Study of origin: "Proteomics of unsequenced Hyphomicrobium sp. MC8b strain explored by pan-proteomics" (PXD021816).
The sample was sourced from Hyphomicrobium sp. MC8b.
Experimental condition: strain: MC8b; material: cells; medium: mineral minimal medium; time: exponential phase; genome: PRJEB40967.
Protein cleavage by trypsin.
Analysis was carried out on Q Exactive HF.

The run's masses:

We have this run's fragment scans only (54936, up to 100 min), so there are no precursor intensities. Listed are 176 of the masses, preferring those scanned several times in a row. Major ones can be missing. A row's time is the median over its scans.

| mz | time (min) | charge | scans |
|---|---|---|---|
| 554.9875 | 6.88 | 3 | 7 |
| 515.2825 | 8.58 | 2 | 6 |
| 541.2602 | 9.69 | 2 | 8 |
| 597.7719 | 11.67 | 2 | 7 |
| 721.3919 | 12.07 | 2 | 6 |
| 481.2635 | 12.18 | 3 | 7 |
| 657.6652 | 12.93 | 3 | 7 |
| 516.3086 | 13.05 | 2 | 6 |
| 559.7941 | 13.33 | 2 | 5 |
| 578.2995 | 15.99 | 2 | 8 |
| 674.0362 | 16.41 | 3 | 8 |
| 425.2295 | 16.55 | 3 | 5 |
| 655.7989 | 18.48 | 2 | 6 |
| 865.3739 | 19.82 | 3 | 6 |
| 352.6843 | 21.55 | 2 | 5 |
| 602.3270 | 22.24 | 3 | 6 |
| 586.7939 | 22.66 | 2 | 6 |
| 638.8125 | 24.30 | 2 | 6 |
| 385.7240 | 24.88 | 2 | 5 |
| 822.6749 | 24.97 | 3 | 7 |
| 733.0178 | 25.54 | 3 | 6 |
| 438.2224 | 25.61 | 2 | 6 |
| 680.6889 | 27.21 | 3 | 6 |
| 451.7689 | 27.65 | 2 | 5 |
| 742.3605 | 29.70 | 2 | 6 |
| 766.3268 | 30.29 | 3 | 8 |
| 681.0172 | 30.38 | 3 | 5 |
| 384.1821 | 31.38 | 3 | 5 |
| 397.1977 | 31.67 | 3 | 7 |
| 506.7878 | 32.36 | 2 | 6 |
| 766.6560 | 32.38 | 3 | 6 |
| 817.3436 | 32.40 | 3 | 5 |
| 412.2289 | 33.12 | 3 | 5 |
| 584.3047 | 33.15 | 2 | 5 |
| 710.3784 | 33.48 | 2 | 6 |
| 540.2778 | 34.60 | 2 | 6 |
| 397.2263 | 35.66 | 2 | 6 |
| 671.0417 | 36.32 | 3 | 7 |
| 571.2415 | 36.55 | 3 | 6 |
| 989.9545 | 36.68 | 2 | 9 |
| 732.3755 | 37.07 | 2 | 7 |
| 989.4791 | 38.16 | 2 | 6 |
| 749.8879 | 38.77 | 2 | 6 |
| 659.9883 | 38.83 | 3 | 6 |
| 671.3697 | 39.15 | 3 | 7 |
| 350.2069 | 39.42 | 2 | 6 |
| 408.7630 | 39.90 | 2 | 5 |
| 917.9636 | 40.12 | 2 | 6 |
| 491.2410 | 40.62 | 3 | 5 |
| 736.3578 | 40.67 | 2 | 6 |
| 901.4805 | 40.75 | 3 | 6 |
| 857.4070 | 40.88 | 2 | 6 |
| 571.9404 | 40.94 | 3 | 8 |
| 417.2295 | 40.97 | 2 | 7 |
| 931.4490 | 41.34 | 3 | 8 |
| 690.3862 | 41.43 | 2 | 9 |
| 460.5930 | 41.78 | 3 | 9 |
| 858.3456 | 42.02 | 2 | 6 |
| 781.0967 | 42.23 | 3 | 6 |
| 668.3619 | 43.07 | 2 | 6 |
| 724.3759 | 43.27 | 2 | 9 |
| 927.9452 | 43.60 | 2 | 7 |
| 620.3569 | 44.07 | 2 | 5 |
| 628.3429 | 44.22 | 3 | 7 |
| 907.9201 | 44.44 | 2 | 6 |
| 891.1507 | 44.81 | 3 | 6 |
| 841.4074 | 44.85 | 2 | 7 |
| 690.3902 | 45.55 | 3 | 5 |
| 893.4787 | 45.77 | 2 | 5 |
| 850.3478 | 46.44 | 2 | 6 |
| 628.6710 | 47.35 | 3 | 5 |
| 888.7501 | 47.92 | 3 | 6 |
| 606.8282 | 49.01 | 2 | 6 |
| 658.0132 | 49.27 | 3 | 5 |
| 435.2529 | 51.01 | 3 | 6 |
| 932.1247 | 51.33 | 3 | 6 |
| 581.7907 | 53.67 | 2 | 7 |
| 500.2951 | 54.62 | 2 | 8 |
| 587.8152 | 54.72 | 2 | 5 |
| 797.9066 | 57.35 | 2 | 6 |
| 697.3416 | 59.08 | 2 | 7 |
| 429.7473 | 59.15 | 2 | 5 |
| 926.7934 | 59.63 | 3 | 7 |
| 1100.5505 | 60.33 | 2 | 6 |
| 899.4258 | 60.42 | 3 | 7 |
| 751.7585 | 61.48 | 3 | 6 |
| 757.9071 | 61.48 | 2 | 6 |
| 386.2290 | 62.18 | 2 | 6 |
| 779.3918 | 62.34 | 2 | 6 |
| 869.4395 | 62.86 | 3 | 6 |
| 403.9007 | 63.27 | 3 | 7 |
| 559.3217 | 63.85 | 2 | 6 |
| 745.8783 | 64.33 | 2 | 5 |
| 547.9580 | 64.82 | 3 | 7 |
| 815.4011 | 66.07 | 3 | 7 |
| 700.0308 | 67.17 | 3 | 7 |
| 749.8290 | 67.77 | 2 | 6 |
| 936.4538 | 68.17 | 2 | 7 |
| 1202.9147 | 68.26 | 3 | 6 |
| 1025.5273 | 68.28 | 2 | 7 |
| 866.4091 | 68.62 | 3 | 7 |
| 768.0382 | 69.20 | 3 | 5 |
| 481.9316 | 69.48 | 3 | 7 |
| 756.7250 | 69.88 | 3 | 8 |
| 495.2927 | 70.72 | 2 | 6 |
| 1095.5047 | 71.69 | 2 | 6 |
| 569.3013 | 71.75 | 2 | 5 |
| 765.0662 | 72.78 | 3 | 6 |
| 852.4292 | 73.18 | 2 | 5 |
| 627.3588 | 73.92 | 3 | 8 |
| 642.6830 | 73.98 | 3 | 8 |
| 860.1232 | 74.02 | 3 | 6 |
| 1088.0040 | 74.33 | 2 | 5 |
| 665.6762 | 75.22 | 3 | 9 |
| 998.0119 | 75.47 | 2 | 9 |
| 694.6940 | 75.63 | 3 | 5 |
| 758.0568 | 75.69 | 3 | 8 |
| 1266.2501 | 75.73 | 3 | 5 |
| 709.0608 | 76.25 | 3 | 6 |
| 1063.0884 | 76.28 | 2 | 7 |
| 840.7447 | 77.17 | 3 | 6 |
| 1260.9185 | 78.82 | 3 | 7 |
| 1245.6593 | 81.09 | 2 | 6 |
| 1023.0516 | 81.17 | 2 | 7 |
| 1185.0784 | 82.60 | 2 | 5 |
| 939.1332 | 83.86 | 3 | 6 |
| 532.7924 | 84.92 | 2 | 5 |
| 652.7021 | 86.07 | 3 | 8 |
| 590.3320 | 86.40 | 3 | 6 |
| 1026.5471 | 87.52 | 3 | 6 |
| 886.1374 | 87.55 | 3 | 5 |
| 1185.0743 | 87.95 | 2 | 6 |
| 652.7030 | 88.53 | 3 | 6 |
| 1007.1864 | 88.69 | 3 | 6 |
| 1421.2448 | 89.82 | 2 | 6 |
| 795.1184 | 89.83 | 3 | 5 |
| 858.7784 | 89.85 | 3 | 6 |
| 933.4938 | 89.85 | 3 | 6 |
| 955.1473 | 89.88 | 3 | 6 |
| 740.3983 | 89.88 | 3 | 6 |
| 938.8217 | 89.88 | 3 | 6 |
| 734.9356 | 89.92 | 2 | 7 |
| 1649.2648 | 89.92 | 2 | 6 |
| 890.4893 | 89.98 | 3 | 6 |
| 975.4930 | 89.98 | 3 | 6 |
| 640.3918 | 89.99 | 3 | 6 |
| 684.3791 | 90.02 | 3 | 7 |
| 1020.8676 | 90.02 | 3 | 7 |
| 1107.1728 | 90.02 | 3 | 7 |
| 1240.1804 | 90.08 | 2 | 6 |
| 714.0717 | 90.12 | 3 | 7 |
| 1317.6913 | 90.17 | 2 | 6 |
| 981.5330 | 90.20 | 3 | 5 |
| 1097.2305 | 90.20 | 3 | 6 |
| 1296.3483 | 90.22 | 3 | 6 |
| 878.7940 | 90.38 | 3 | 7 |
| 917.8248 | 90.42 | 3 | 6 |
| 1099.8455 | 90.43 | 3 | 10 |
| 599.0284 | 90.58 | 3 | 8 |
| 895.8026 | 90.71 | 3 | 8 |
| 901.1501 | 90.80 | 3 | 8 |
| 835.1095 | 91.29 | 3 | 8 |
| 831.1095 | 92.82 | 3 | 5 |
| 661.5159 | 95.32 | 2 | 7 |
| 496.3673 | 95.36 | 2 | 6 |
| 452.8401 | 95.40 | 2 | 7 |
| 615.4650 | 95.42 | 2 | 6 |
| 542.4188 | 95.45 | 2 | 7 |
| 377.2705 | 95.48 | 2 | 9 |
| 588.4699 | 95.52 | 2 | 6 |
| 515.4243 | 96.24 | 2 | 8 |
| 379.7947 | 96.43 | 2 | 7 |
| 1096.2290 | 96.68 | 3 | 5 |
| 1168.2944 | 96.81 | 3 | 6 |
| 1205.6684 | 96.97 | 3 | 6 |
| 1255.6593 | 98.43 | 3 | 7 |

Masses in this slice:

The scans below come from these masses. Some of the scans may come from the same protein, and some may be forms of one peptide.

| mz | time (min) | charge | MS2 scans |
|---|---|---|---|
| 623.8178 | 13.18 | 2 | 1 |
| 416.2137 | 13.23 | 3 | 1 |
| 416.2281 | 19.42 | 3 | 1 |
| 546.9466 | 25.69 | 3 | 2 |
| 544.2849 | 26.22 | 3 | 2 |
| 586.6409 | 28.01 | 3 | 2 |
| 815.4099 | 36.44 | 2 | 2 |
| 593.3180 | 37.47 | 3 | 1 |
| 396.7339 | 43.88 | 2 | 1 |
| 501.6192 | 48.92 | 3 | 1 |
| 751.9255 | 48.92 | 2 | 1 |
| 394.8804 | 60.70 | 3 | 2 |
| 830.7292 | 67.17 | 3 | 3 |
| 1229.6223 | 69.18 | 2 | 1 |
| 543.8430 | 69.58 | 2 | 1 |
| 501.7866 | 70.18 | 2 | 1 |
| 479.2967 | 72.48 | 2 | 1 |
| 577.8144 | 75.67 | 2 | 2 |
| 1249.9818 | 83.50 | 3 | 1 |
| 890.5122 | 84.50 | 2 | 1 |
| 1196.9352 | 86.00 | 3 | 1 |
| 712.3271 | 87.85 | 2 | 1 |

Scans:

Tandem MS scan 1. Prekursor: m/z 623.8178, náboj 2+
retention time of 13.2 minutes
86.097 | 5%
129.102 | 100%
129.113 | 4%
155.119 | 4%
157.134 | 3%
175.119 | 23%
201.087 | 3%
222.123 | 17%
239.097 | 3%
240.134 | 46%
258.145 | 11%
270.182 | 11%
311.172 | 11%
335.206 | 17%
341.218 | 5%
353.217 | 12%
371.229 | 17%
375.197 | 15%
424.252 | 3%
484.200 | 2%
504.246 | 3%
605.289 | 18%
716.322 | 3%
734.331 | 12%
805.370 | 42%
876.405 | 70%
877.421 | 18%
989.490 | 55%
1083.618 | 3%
Leading candidate: EKLAAETEAER
Estimated probability: 0.99
Other possibilities: none found
What each peak is:
86.097 imm L/I
129.113 imm R
175.119 y1
201.087 internal-AE
240.134 b2-H2O
258.145 b2
353.217 b3-H2O
371.229 b3
375.197 y3
424.252 b4-H2O
504.246 y4
605.289 y5
716.322 y6-H2O
734.331 y6
805.370 y7
876.405 y8
989.490 y9

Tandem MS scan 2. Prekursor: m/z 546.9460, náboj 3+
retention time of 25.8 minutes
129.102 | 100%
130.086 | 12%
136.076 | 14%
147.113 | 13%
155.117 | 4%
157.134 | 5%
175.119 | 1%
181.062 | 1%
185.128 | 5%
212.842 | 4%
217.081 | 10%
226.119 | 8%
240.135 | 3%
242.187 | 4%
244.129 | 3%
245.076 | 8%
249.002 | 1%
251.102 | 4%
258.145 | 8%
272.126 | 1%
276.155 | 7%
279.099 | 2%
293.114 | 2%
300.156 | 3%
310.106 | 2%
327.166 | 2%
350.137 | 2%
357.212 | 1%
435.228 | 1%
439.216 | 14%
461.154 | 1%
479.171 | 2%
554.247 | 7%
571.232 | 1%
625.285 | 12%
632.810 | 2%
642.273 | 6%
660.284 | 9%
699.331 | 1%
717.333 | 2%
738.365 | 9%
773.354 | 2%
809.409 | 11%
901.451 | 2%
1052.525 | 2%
Leading candidate: LKDETDKALAN(+0.98)YEK
Estimated probability: 0.99
Other possibilities: none found
What each peak is:
129.102 y1-H2O
130.086 y1-NH3
136.076 imm Y
147.113 y1
242.187 b2
258.145 y2-H2O
276.155 y2
300.156 internal-LAN(+0.98)
350.137 internal-AN(+0.98)Y
357.212 b3
439.216 y3
461.154 internal-DETD
554.247 y4
625.285 y5
632.810 y11-H2O^2
699.331 y12^2
738.365 y6
809.409 y7
901.451 b8
1052.525 y9

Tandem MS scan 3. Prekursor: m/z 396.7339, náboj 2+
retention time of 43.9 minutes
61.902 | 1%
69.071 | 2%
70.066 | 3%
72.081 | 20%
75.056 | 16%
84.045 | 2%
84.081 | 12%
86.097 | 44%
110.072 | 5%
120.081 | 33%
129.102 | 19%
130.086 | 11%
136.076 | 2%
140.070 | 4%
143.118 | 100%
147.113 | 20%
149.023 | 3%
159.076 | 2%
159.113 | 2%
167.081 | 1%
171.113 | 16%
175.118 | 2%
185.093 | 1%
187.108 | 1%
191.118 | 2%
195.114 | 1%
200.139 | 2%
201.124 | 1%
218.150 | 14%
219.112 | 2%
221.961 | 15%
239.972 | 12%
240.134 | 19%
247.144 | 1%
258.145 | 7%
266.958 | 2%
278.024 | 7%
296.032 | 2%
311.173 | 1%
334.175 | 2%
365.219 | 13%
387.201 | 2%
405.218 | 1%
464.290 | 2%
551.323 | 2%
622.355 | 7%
Leading candidate: unidentified

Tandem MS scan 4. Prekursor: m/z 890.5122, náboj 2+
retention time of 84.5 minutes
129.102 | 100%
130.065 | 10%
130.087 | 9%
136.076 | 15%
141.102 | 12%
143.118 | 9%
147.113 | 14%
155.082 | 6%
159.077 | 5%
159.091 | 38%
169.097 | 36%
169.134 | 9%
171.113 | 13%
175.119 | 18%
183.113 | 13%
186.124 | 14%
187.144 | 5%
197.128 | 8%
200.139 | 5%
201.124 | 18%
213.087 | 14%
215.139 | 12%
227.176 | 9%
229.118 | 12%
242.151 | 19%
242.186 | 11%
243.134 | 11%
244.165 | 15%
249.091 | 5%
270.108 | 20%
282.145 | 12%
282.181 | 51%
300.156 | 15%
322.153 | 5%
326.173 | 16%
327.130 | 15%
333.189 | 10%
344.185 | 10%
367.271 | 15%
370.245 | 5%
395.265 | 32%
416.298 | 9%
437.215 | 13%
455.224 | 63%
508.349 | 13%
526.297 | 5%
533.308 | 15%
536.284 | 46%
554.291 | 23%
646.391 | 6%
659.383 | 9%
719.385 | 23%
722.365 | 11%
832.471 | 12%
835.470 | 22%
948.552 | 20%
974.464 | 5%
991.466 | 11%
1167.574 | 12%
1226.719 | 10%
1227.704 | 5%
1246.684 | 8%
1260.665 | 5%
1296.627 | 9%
Leading candidate: not identified

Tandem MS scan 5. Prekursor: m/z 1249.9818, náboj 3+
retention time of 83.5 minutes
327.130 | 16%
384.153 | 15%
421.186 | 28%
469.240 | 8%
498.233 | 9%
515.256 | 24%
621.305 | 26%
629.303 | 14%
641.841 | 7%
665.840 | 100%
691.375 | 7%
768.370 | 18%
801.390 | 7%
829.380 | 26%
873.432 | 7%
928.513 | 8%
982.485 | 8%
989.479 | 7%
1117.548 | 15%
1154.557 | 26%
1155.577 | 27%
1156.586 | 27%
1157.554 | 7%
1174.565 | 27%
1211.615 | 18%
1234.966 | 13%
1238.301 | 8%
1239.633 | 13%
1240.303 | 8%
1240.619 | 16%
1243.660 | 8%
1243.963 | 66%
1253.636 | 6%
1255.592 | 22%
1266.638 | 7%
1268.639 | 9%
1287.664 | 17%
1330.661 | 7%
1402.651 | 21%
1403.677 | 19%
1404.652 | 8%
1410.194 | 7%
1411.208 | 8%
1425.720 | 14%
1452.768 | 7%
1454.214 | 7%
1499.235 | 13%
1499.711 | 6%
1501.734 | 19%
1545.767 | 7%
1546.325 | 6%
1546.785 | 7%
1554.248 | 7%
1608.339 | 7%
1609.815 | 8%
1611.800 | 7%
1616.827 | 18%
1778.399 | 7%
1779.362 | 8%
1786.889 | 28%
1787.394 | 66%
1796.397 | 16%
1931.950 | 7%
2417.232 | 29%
Leading candidate: RTGVLISNSPGEAVAYAIFNLQDRGPFMINPQDR at M+1
Estimated probability: 0.90
Other possibilities: none found
What each peak is:
498.233 y4-NH3
515.256 y4
629.303 y5
641.841 b13^2
665.840 y11^2
691.375 b14^2
873.432 y7
928.513 b9
1117.548 y9
1157.554 y10-NH3
1174.565 y10
1211.615 b12
1243.963 p-NH3^3
1268.639 y22^2
1330.661 y11
1410.194 y25^2
1452.768 b15
1501.734 y27-H2O^2
1554.248 y28^2
1608.339 b30-NH3^2
1616.827 b30^2
1778.399 b33-NH3^2
1786.889 b33^2
1787.394 y33-NH3^2
2417.232 b23

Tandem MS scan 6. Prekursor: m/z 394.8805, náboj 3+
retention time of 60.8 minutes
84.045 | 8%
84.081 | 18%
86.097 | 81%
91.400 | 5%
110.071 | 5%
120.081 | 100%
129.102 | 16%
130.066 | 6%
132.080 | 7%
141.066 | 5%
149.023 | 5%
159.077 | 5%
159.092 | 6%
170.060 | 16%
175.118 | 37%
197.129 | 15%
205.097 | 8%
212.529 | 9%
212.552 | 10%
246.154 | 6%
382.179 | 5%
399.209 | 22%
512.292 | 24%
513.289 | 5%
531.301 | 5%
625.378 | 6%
Leading candidate: no reliable match

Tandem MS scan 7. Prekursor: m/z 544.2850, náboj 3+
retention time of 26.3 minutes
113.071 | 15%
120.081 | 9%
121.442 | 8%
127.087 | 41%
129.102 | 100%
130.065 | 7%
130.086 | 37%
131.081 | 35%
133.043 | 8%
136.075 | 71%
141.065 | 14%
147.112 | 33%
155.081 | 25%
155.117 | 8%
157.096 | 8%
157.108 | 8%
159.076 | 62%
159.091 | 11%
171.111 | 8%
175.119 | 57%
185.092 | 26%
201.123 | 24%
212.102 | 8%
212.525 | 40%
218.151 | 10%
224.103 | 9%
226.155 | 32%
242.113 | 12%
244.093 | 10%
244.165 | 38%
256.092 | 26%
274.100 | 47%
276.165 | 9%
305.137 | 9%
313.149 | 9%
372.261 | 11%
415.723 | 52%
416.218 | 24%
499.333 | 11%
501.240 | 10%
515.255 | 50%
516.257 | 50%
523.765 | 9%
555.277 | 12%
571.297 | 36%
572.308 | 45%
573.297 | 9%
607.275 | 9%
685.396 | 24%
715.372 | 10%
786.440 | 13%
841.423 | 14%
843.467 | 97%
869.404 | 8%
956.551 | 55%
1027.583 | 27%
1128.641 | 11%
Leading candidate: TGDAGTTALGTGERVPK
Estimated probability: 0.99
Other possibilities: none found
What each peak is:
129.102 y1-H2O
130.086 y1-NH3
131.081 a2
141.065 b2-H2O
147.112 y1
159.076 b2
226.155 y2-H2O
244.093 internal-GDA
244.165 y2
256.092 b3-H2O
274.100 b3
499.333 y4
685.396 y6
786.440 y7
843.467 y8
956.551 y9
1027.583 y10
1128.641 y11

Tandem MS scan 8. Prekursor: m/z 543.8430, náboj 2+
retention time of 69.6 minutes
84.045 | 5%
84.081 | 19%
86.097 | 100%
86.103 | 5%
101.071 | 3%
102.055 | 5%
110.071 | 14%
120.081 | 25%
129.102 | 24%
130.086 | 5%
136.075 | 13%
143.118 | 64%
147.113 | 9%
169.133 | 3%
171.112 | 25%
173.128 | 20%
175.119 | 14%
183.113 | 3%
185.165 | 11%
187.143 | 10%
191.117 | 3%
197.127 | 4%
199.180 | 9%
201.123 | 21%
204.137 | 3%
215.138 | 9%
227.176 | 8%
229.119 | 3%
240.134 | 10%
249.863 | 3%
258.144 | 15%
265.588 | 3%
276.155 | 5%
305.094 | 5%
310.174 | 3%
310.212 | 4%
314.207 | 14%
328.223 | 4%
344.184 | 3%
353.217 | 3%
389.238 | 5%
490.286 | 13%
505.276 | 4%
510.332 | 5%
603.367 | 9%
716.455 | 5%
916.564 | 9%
Leading candidate: AVSLLITIEK
Estimated probability: 0.99
Other possibilities: none found
What each peak is:
84.045 imm E-H2O
84.081 imm K-NH3
86.097 imm L/I
102.055 imm E
129.102 y1-H2O
130.086 y1-NH3
143.118 a2
147.113 y1
171.112 b2
173.128 internal-SL-CO
183.113 internal-SL-H2O
187.143 internal-IT-CO
197.127 internal-IT-H2O
199.180 internal-LL-CO
201.123 internal-SL
215.138 internal-IT
227.176 internal-LL
240.134 b3-H2O
258.144 b3
276.155 y2
310.212 internal-LIT-H2O
314.207 internal-SLL
328.223 internal-LIT
353.217 b4-H2O
389.238 y3
490.286 y4
603.367 y5
716.455 y6
916.564 y8

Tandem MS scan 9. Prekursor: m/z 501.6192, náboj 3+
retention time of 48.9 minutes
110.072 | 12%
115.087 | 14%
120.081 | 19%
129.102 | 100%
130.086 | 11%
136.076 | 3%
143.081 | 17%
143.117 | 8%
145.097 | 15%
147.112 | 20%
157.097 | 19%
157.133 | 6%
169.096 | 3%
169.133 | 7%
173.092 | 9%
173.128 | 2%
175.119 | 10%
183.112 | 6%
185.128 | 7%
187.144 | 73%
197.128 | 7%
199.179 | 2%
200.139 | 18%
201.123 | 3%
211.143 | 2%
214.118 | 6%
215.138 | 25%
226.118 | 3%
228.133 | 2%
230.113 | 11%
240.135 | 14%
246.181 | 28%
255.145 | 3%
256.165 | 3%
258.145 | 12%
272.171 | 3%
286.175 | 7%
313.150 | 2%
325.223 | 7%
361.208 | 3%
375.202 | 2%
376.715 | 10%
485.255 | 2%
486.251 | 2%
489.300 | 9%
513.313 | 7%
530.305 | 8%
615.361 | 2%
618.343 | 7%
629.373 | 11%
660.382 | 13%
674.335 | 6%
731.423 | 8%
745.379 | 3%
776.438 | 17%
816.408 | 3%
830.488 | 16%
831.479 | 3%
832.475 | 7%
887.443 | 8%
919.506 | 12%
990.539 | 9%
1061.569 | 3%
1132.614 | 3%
Leading candidate: GVTLAAASTLEKDVK
Estimated probability: 0.99
Other possibilities: none found
What each peak is:
129.102 a2
130.086 y1-NH3
147.112 y1
157.097 b2
214.118 internal-AAA
230.113 internal-AAS
240.135 b3-H2O
246.181 y2
256.165 internal-LAA
258.145 b3
286.175 internal-TLA
361.208 y3
486.251 internal-LEKD
489.300 y4
618.343 y5
731.423 y6
832.475 y7
919.506 y8
990.539 y9
1061.569 y10
1132.614 y11

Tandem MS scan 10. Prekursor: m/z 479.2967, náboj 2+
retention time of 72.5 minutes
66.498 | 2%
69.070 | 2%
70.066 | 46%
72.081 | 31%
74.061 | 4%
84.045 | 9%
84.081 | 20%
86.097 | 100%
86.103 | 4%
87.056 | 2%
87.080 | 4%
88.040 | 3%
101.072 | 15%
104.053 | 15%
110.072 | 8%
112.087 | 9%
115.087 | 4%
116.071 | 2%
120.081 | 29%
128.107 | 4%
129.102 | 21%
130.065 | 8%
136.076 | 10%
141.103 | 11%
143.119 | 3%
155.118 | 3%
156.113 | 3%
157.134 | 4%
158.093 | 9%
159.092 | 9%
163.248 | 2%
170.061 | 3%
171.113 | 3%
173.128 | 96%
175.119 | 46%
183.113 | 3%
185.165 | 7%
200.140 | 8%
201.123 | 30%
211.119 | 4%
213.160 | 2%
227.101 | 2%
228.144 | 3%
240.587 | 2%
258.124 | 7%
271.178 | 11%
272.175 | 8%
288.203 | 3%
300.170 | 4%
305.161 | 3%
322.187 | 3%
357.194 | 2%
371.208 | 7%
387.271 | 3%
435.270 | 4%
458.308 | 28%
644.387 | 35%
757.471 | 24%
Leading candidate: TVLWAVLR
Estimated probability: 0.95
Other possibilities: none found
What each peak is:
72.081 imm V
74.061 a1
86.097 imm L/I
112.087 imm R-NH3
143.119 internal-AV-CO
158.093 y1-NH3
159.092 imm W
171.113 internal-AV
173.128 a2
175.119 y1
183.113 b2-H2O
185.165 internal-VL-CO
201.123 b2
213.160 internal-VL
258.124 internal-WA
271.178 y2-NH3
272.175 internal-LW-CO
288.203 y2
300.170 internal-LW
357.194 internal-WAV
371.208 internal-LWA
387.271 y3
458.308 y4
644.387 y5
757.471 y6

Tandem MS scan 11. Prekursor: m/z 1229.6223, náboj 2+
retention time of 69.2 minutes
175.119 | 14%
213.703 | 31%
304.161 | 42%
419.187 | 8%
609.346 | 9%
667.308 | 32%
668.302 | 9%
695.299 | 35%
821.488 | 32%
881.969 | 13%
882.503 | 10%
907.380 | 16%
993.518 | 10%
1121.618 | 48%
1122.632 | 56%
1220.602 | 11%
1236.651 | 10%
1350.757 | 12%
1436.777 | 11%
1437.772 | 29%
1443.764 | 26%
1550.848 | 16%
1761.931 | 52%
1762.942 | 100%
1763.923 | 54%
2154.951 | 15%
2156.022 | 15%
Leading candidate: no reliable match

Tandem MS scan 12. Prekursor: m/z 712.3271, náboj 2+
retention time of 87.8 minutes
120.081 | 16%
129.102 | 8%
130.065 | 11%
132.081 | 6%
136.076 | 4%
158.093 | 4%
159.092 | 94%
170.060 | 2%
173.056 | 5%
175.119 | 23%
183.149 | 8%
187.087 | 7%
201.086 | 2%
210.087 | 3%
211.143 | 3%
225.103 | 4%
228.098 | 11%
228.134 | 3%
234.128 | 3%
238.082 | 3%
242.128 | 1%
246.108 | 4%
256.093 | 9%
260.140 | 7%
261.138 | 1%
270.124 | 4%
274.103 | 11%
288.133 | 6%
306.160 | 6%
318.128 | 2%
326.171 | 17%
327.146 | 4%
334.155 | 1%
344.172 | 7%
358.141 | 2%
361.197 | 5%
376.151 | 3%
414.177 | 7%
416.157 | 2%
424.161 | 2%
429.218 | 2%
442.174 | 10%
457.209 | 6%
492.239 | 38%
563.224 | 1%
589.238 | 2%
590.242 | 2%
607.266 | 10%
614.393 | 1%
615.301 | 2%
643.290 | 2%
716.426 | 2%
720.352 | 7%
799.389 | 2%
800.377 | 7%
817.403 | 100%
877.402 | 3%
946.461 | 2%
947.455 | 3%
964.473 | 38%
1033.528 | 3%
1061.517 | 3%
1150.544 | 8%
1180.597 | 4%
Leading candidate: DGTWFPIDMWR
Estimated probability: 0.99
Other possibilities: none found
What each peak is:
120.081 imm F
158.093 y1-NH3
159.092 imm W
173.056 b2
175.119 y1
183.149 internal-PI-CO
211.143 internal-PI
246.108 a3
256.093 b3-H2O
260.140 internal-TW-CO
270.124 internal-TW-H2O
274.103 b3
288.133 internal-TW
306.160 internal-WF-CO
318.128 internal-MW
326.171 internal-PID
334.155 internal-WF
344.172 y2-NH3
361.197 y2
442.174 b4-H2O
457.209 internal-PIDM
492.239 y3
589.238 b5-H2O
590.242 y4-NH3
607.266 y4
643.290 internal-PIDMW
720.352 y5
800.377 y6-NH3
946.461 y7-H2O
964.473 y7
1150.544 y8

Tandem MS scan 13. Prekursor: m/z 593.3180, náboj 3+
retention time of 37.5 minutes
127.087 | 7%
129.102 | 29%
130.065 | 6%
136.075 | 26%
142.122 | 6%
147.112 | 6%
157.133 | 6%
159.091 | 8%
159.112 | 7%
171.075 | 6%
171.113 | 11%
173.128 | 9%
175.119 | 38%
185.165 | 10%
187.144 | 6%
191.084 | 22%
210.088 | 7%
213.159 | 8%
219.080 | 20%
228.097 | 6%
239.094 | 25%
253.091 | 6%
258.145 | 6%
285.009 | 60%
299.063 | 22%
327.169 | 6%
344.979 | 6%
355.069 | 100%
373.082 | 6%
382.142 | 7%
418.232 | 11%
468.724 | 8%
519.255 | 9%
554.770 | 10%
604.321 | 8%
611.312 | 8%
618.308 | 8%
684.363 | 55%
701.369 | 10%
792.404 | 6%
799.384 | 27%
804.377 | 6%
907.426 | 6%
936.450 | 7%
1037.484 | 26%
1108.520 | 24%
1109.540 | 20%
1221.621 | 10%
Leading candidate: LGTSVVIATHDHQLMR
Estimated probability: 0.99
Other possibilities: none found
What each peak is:
171.113 b2
175.119 y1
468.724 y7^2
519.255 y8^2
554.770 y9^2
611.312 y10^2
684.363 y5
701.369 y12-H2O^2
799.384 y6
936.450 y7
1037.484 y8
1108.520 y9
1221.621 y10

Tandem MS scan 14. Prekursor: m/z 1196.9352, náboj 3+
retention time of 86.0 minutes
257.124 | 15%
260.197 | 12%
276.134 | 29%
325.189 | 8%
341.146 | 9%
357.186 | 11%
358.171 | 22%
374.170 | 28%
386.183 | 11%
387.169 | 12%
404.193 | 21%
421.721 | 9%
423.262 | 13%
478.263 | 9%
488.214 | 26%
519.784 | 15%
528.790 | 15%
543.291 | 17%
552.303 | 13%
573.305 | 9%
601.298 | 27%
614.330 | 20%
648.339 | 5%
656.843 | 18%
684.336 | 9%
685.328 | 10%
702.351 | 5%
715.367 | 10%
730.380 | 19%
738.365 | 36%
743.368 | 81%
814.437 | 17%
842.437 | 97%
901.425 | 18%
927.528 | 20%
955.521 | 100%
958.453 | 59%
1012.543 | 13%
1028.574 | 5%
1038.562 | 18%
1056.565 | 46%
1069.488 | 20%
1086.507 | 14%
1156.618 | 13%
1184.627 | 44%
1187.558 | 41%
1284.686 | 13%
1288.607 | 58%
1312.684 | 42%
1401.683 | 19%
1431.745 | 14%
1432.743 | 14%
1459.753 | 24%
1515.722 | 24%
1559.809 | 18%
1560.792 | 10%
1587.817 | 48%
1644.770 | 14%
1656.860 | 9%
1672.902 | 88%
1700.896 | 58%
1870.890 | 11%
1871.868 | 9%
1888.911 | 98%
Leading candidate: unassigned

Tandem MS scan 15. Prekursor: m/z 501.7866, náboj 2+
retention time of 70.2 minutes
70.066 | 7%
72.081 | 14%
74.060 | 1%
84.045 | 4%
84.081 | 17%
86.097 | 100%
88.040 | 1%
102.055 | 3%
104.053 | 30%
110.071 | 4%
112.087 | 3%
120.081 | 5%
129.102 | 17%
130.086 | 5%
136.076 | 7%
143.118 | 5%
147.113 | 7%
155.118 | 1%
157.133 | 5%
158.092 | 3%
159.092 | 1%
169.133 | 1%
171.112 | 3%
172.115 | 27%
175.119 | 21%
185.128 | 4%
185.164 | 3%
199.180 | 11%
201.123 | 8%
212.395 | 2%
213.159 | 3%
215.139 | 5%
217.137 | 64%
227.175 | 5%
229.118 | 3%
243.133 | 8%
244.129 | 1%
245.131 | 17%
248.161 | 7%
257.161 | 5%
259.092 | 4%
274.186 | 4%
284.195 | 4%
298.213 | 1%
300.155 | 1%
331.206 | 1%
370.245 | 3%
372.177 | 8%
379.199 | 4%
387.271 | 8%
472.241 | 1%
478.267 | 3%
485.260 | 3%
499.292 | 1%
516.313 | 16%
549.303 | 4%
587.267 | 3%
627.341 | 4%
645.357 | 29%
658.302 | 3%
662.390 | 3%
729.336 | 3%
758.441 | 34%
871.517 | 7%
Leading candidate: MLIEELVR
Estimated probability: 0.99
Other possibilities: none found
What each peak is:
72.081 imm V
84.045 imm E-H2O
86.097 imm L/I
102.055 imm E
104.053 imm M
112.087 imm R-NH3
158.092 y1-NH3
175.119 y1
185.164 internal-LV-CO
199.180 internal-LI-CO
213.159 internal-LV
215.139 internal-IE-CO
217.137 a2
227.175 internal-LI
243.133 internal-IE
245.131 b2
257.161 y2-NH3
259.092 internal-EE
274.186 y2
370.245 y3-NH3
372.177 internal-IEE
387.271 y3
485.260 internal-LIEE
499.292 y4-NH3
516.313 y4
627.341 y5-H2O
645.357 y5
758.441 y6
871.517 y7

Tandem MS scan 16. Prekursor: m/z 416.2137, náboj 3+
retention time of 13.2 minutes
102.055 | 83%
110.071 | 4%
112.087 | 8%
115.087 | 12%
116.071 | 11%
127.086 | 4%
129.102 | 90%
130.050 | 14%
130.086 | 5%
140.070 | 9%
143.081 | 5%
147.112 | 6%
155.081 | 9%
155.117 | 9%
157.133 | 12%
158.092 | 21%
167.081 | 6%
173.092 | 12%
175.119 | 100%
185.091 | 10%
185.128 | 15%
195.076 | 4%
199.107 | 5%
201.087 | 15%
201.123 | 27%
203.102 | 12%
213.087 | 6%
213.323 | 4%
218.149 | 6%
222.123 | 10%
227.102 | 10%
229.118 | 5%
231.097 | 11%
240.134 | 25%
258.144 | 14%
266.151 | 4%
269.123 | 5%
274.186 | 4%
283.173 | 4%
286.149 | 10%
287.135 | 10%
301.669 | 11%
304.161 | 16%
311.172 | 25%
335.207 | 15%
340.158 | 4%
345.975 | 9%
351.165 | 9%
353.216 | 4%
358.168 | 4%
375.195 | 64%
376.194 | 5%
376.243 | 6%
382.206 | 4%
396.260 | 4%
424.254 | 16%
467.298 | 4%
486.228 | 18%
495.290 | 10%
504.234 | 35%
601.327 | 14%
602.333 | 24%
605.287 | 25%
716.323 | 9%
The same neutral mass as scan 1, at another charge and at about the same time. Recurring here: that scan's b2, y1, y3, y4 and y5.
Leading candidate: EKLAAETEAER
Estimated probability: 0.99
Other possibilities: none found
What each peak is:
102.055 a1
112.087 imm R-NH3
115.087 internal-AA-CO
143.081 internal-AA
157.133 internal-LA-CO
158.092 y1-NH3
173.092 internal-AE-CO
175.119 y1
185.128 internal-LA
201.087 internal-AE
203.102 internal-ET-CO
213.087 internal-ET-H2O
231.097 internal-ET
240.134 b2-H2O
258.144 b2
286.149 y2-H2O
287.135 y2-NH3
304.161 y2
353.216 b3-H2O
358.168 y3-NH3
375.195 y3
424.254 b4-H2O
486.228 y4-H2O
495.290 b5-H2O
504.234 y4
605.287 y5
716.323 y6-H2O

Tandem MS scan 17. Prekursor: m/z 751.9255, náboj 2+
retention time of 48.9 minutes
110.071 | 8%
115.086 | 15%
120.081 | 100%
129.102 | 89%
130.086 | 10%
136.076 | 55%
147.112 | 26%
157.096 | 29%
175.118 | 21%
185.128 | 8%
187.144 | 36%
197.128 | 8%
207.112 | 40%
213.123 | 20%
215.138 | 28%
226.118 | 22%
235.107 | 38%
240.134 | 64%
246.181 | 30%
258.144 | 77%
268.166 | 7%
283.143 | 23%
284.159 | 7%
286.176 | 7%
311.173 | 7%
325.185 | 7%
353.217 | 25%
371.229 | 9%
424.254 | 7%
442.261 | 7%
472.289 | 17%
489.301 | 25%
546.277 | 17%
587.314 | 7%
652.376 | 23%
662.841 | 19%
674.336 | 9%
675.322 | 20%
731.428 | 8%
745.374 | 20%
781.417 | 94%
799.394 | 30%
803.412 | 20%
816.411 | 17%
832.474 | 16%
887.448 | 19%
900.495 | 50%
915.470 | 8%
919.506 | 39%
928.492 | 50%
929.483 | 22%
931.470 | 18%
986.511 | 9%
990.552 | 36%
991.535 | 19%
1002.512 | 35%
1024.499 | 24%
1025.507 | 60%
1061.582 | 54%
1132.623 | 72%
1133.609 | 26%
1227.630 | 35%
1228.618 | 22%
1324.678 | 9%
Same neutral mass as scan 9, at another charge and at about the same time. The peaks in common include that scan's y2, y4, y6, y7, y8, y9, y10 and y11.
Leading candidate: GVTLAAASTLEKDVK
Estimated probability: 0.99
Other possibilities: none found
What each peak is:
129.102 a2
130.086 y1-NH3
147.112 y1
157.096 b2
240.134 b3-H2O
246.181 y2
258.144 b3
268.166 internal-TLA-H2O
286.176 internal-TLA
353.217 b4-H2O
371.229 b4
424.254 b5-H2O
442.261 b5
489.301 y4
731.428 y6
832.474 y7
919.506 y8
990.552 y9
1061.582 y10
1132.623 y11

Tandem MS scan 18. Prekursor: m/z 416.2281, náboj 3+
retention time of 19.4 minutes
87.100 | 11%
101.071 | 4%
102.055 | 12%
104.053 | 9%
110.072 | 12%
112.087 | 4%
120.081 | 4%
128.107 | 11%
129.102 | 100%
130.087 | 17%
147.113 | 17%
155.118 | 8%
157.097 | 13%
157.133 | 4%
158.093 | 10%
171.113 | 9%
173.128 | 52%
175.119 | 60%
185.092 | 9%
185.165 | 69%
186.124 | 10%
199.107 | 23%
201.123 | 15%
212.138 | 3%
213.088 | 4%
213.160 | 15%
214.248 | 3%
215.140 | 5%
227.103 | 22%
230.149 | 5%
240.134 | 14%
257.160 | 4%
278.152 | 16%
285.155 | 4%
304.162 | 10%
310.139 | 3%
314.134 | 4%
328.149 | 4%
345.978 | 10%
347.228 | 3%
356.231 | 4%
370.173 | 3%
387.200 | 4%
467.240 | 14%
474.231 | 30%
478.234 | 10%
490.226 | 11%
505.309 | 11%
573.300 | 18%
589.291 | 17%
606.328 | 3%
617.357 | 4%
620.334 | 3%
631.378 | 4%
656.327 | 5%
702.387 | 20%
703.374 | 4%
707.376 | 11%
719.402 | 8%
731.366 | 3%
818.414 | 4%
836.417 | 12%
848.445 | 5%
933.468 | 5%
Leading candidate: IVTPETKAEMK
Estimated probability: 0.99
Other possibilities: none found
What each peak is:
102.055 imm E
104.053 imm M
129.102 y1-H2O
130.087 y1-NH3
147.113 y1
185.165 a2
213.160 b2
278.152 y2
310.139 internal-TPE-H2O
328.149 internal-TPE
467.240 y8^2
478.234 y4
606.328 y5
656.327 internal-PETKAE
707.376 y6
818.414 y7-H2O
836.417 y7
933.468 y8

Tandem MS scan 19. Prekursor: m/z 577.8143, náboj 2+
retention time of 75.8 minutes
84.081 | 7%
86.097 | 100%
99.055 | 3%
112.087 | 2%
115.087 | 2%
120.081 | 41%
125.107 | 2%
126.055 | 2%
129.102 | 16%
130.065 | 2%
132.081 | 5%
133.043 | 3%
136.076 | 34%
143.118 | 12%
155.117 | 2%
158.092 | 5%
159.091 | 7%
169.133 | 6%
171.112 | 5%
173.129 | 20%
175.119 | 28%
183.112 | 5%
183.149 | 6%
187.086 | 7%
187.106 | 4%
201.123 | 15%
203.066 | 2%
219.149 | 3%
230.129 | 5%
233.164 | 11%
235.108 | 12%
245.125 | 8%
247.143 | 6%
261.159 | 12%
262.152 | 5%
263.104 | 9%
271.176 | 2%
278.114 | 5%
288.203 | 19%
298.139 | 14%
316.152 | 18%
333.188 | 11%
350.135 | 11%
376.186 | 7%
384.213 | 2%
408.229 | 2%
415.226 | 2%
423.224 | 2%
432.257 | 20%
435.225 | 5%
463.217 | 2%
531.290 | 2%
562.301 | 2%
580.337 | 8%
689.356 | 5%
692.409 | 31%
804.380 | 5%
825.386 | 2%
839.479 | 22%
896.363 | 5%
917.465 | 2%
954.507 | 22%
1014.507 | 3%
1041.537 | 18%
Leading candidate: LSDFLFVASR
Estimated probability: 0.99
Other possibilities: none found
What each peak is:
86.097 imm L/I
112.087 imm R-NH3
120.081 imm F
143.118 internal-VA-CO
158.092 y1-NH3
171.112 internal-VA
173.129 a2
175.119 y1
183.112 b2-H2O
201.123 b2
203.066 internal-SD
219.149 internal-FV-CO
233.164 internal-FL-CO
235.108 internal-DF-CO
245.125 y2-NH3
247.143 internal-FV
261.159 internal-FL
262.152 y2
263.104 internal-DF
298.139 b3-H2O
316.152 b3
333.188 y3
350.135 internal-SDF
376.186 internal-DFL
408.229 internal-FLF
415.226 y4-NH3
432.257 y4
435.225 a4
463.217 b4
562.301 y5-NH3
692.409 y6
839.479 y7
954.507 y8
1041.537 y9
Probable second peptide in the scan: GGYFPVPPIDSAQDIR (3+), giving b3 278.114, y2 288.203, y4 531.290, y6 689.356, y7 804.380, y8 917.465

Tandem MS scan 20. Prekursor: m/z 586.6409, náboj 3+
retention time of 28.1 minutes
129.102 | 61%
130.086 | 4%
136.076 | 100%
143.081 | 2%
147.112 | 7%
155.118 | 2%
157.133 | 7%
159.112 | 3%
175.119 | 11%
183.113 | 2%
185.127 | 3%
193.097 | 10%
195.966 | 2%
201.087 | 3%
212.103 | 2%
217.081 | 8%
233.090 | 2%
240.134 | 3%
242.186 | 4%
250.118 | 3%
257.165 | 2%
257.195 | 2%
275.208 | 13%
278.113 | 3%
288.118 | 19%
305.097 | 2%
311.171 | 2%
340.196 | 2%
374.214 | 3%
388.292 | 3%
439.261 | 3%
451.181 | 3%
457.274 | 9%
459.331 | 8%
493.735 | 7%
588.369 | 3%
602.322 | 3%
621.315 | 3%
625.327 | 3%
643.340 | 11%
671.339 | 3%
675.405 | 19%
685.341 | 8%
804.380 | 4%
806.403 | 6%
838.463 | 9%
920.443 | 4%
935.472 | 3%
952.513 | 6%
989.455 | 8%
Leading candidate: no confident match

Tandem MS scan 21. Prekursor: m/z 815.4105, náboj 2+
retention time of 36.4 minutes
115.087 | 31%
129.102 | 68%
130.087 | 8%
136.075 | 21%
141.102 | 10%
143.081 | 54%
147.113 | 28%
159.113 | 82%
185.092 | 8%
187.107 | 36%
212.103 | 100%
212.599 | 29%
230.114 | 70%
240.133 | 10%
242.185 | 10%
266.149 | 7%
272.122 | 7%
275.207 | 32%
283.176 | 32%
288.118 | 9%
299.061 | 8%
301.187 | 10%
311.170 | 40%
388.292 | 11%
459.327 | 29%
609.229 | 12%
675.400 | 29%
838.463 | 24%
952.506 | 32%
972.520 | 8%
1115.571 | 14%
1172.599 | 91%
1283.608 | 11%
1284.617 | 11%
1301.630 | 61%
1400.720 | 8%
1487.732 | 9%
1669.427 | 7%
Leading candidate: no peptide assigned

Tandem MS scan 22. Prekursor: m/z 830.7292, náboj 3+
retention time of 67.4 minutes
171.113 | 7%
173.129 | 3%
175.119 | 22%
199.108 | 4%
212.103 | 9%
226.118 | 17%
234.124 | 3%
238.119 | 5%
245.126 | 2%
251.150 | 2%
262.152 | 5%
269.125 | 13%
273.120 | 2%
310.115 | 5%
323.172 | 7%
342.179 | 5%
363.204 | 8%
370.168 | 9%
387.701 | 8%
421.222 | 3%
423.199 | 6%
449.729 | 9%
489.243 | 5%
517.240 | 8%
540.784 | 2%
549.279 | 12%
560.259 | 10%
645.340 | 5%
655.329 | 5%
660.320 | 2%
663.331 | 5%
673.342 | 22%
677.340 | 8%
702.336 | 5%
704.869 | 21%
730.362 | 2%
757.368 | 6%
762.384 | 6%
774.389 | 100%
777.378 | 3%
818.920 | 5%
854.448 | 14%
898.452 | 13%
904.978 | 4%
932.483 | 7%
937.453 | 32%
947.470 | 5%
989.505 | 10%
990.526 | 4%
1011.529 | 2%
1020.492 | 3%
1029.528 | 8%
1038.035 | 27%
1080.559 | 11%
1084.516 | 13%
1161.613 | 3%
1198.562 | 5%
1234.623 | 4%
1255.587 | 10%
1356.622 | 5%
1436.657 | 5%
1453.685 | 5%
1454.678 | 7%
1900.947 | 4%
Leading candidate: unassigned

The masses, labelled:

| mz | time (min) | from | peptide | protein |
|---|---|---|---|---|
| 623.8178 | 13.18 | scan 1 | EKLAAETEAER | atpF |
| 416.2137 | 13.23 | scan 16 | EKLAAETEAER | atpF |
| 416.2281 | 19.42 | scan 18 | IVTPETKAEMK | - |
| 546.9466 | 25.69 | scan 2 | LKDETDKALAN(+0.98)YEK | atpF |
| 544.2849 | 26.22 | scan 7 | TGDAGTTALGTGERVPK | Corrinoid adenosyltransferase (A0A1I7NU80) |
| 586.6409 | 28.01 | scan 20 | unknown | - |
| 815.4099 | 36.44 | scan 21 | unknown | - |
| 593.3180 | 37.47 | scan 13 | LGTSVVIATHDHQLMR | ftsE |
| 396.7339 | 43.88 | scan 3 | unknown | - |
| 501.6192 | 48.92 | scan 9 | GVTLAAASTLEKDVK | - |
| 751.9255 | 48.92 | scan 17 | GVTLAAASTLEKDVK | - |
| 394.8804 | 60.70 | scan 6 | unknown | - |
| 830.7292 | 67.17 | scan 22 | unknown | - |
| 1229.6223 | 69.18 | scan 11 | unknown | - |
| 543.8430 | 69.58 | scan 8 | AVSLLITIEK | Threonine dehydratase (A0A1I7NWT1) |
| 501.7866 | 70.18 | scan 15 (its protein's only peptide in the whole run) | MLIEELVR | Type 12 methyltransferase (N0B3D3) (rests on one peptide) |
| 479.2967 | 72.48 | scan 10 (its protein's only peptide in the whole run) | TVLWAVLR | Farnesyl-diphosphate farnesyltransferase (A0A1I7NKZ0) (rests on one peptide) |
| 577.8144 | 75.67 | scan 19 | LSDFLFVASR | Corrinoid adenosyltransferase (A0A1I7NU80) |
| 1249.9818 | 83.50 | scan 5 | RTGVLISNSPGEAVAYAIFNLQDRGPFMINPQDR at M+1 | - |
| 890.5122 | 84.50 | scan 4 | unknown | - |
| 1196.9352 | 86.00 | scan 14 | unknown | - |
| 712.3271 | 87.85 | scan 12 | DGTWFPIDMWR | - |

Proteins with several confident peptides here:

- Scans 1, 2 and 16: 2 peptides of ATP synthase subunit b (atpF, N0B6N8, Hyphomicrobium denitrificans). These scans cover residues 80-93 and 111-121 of its 185 residues.
- Scans 7 and 19: 2 peptides of Corrinoid adenosyltransferase (SAMN04488557_3625, A0A1I7NU80, Hyphomicrobium facile). These scans cover residues 11-27 and 166-175 of its 193 residues.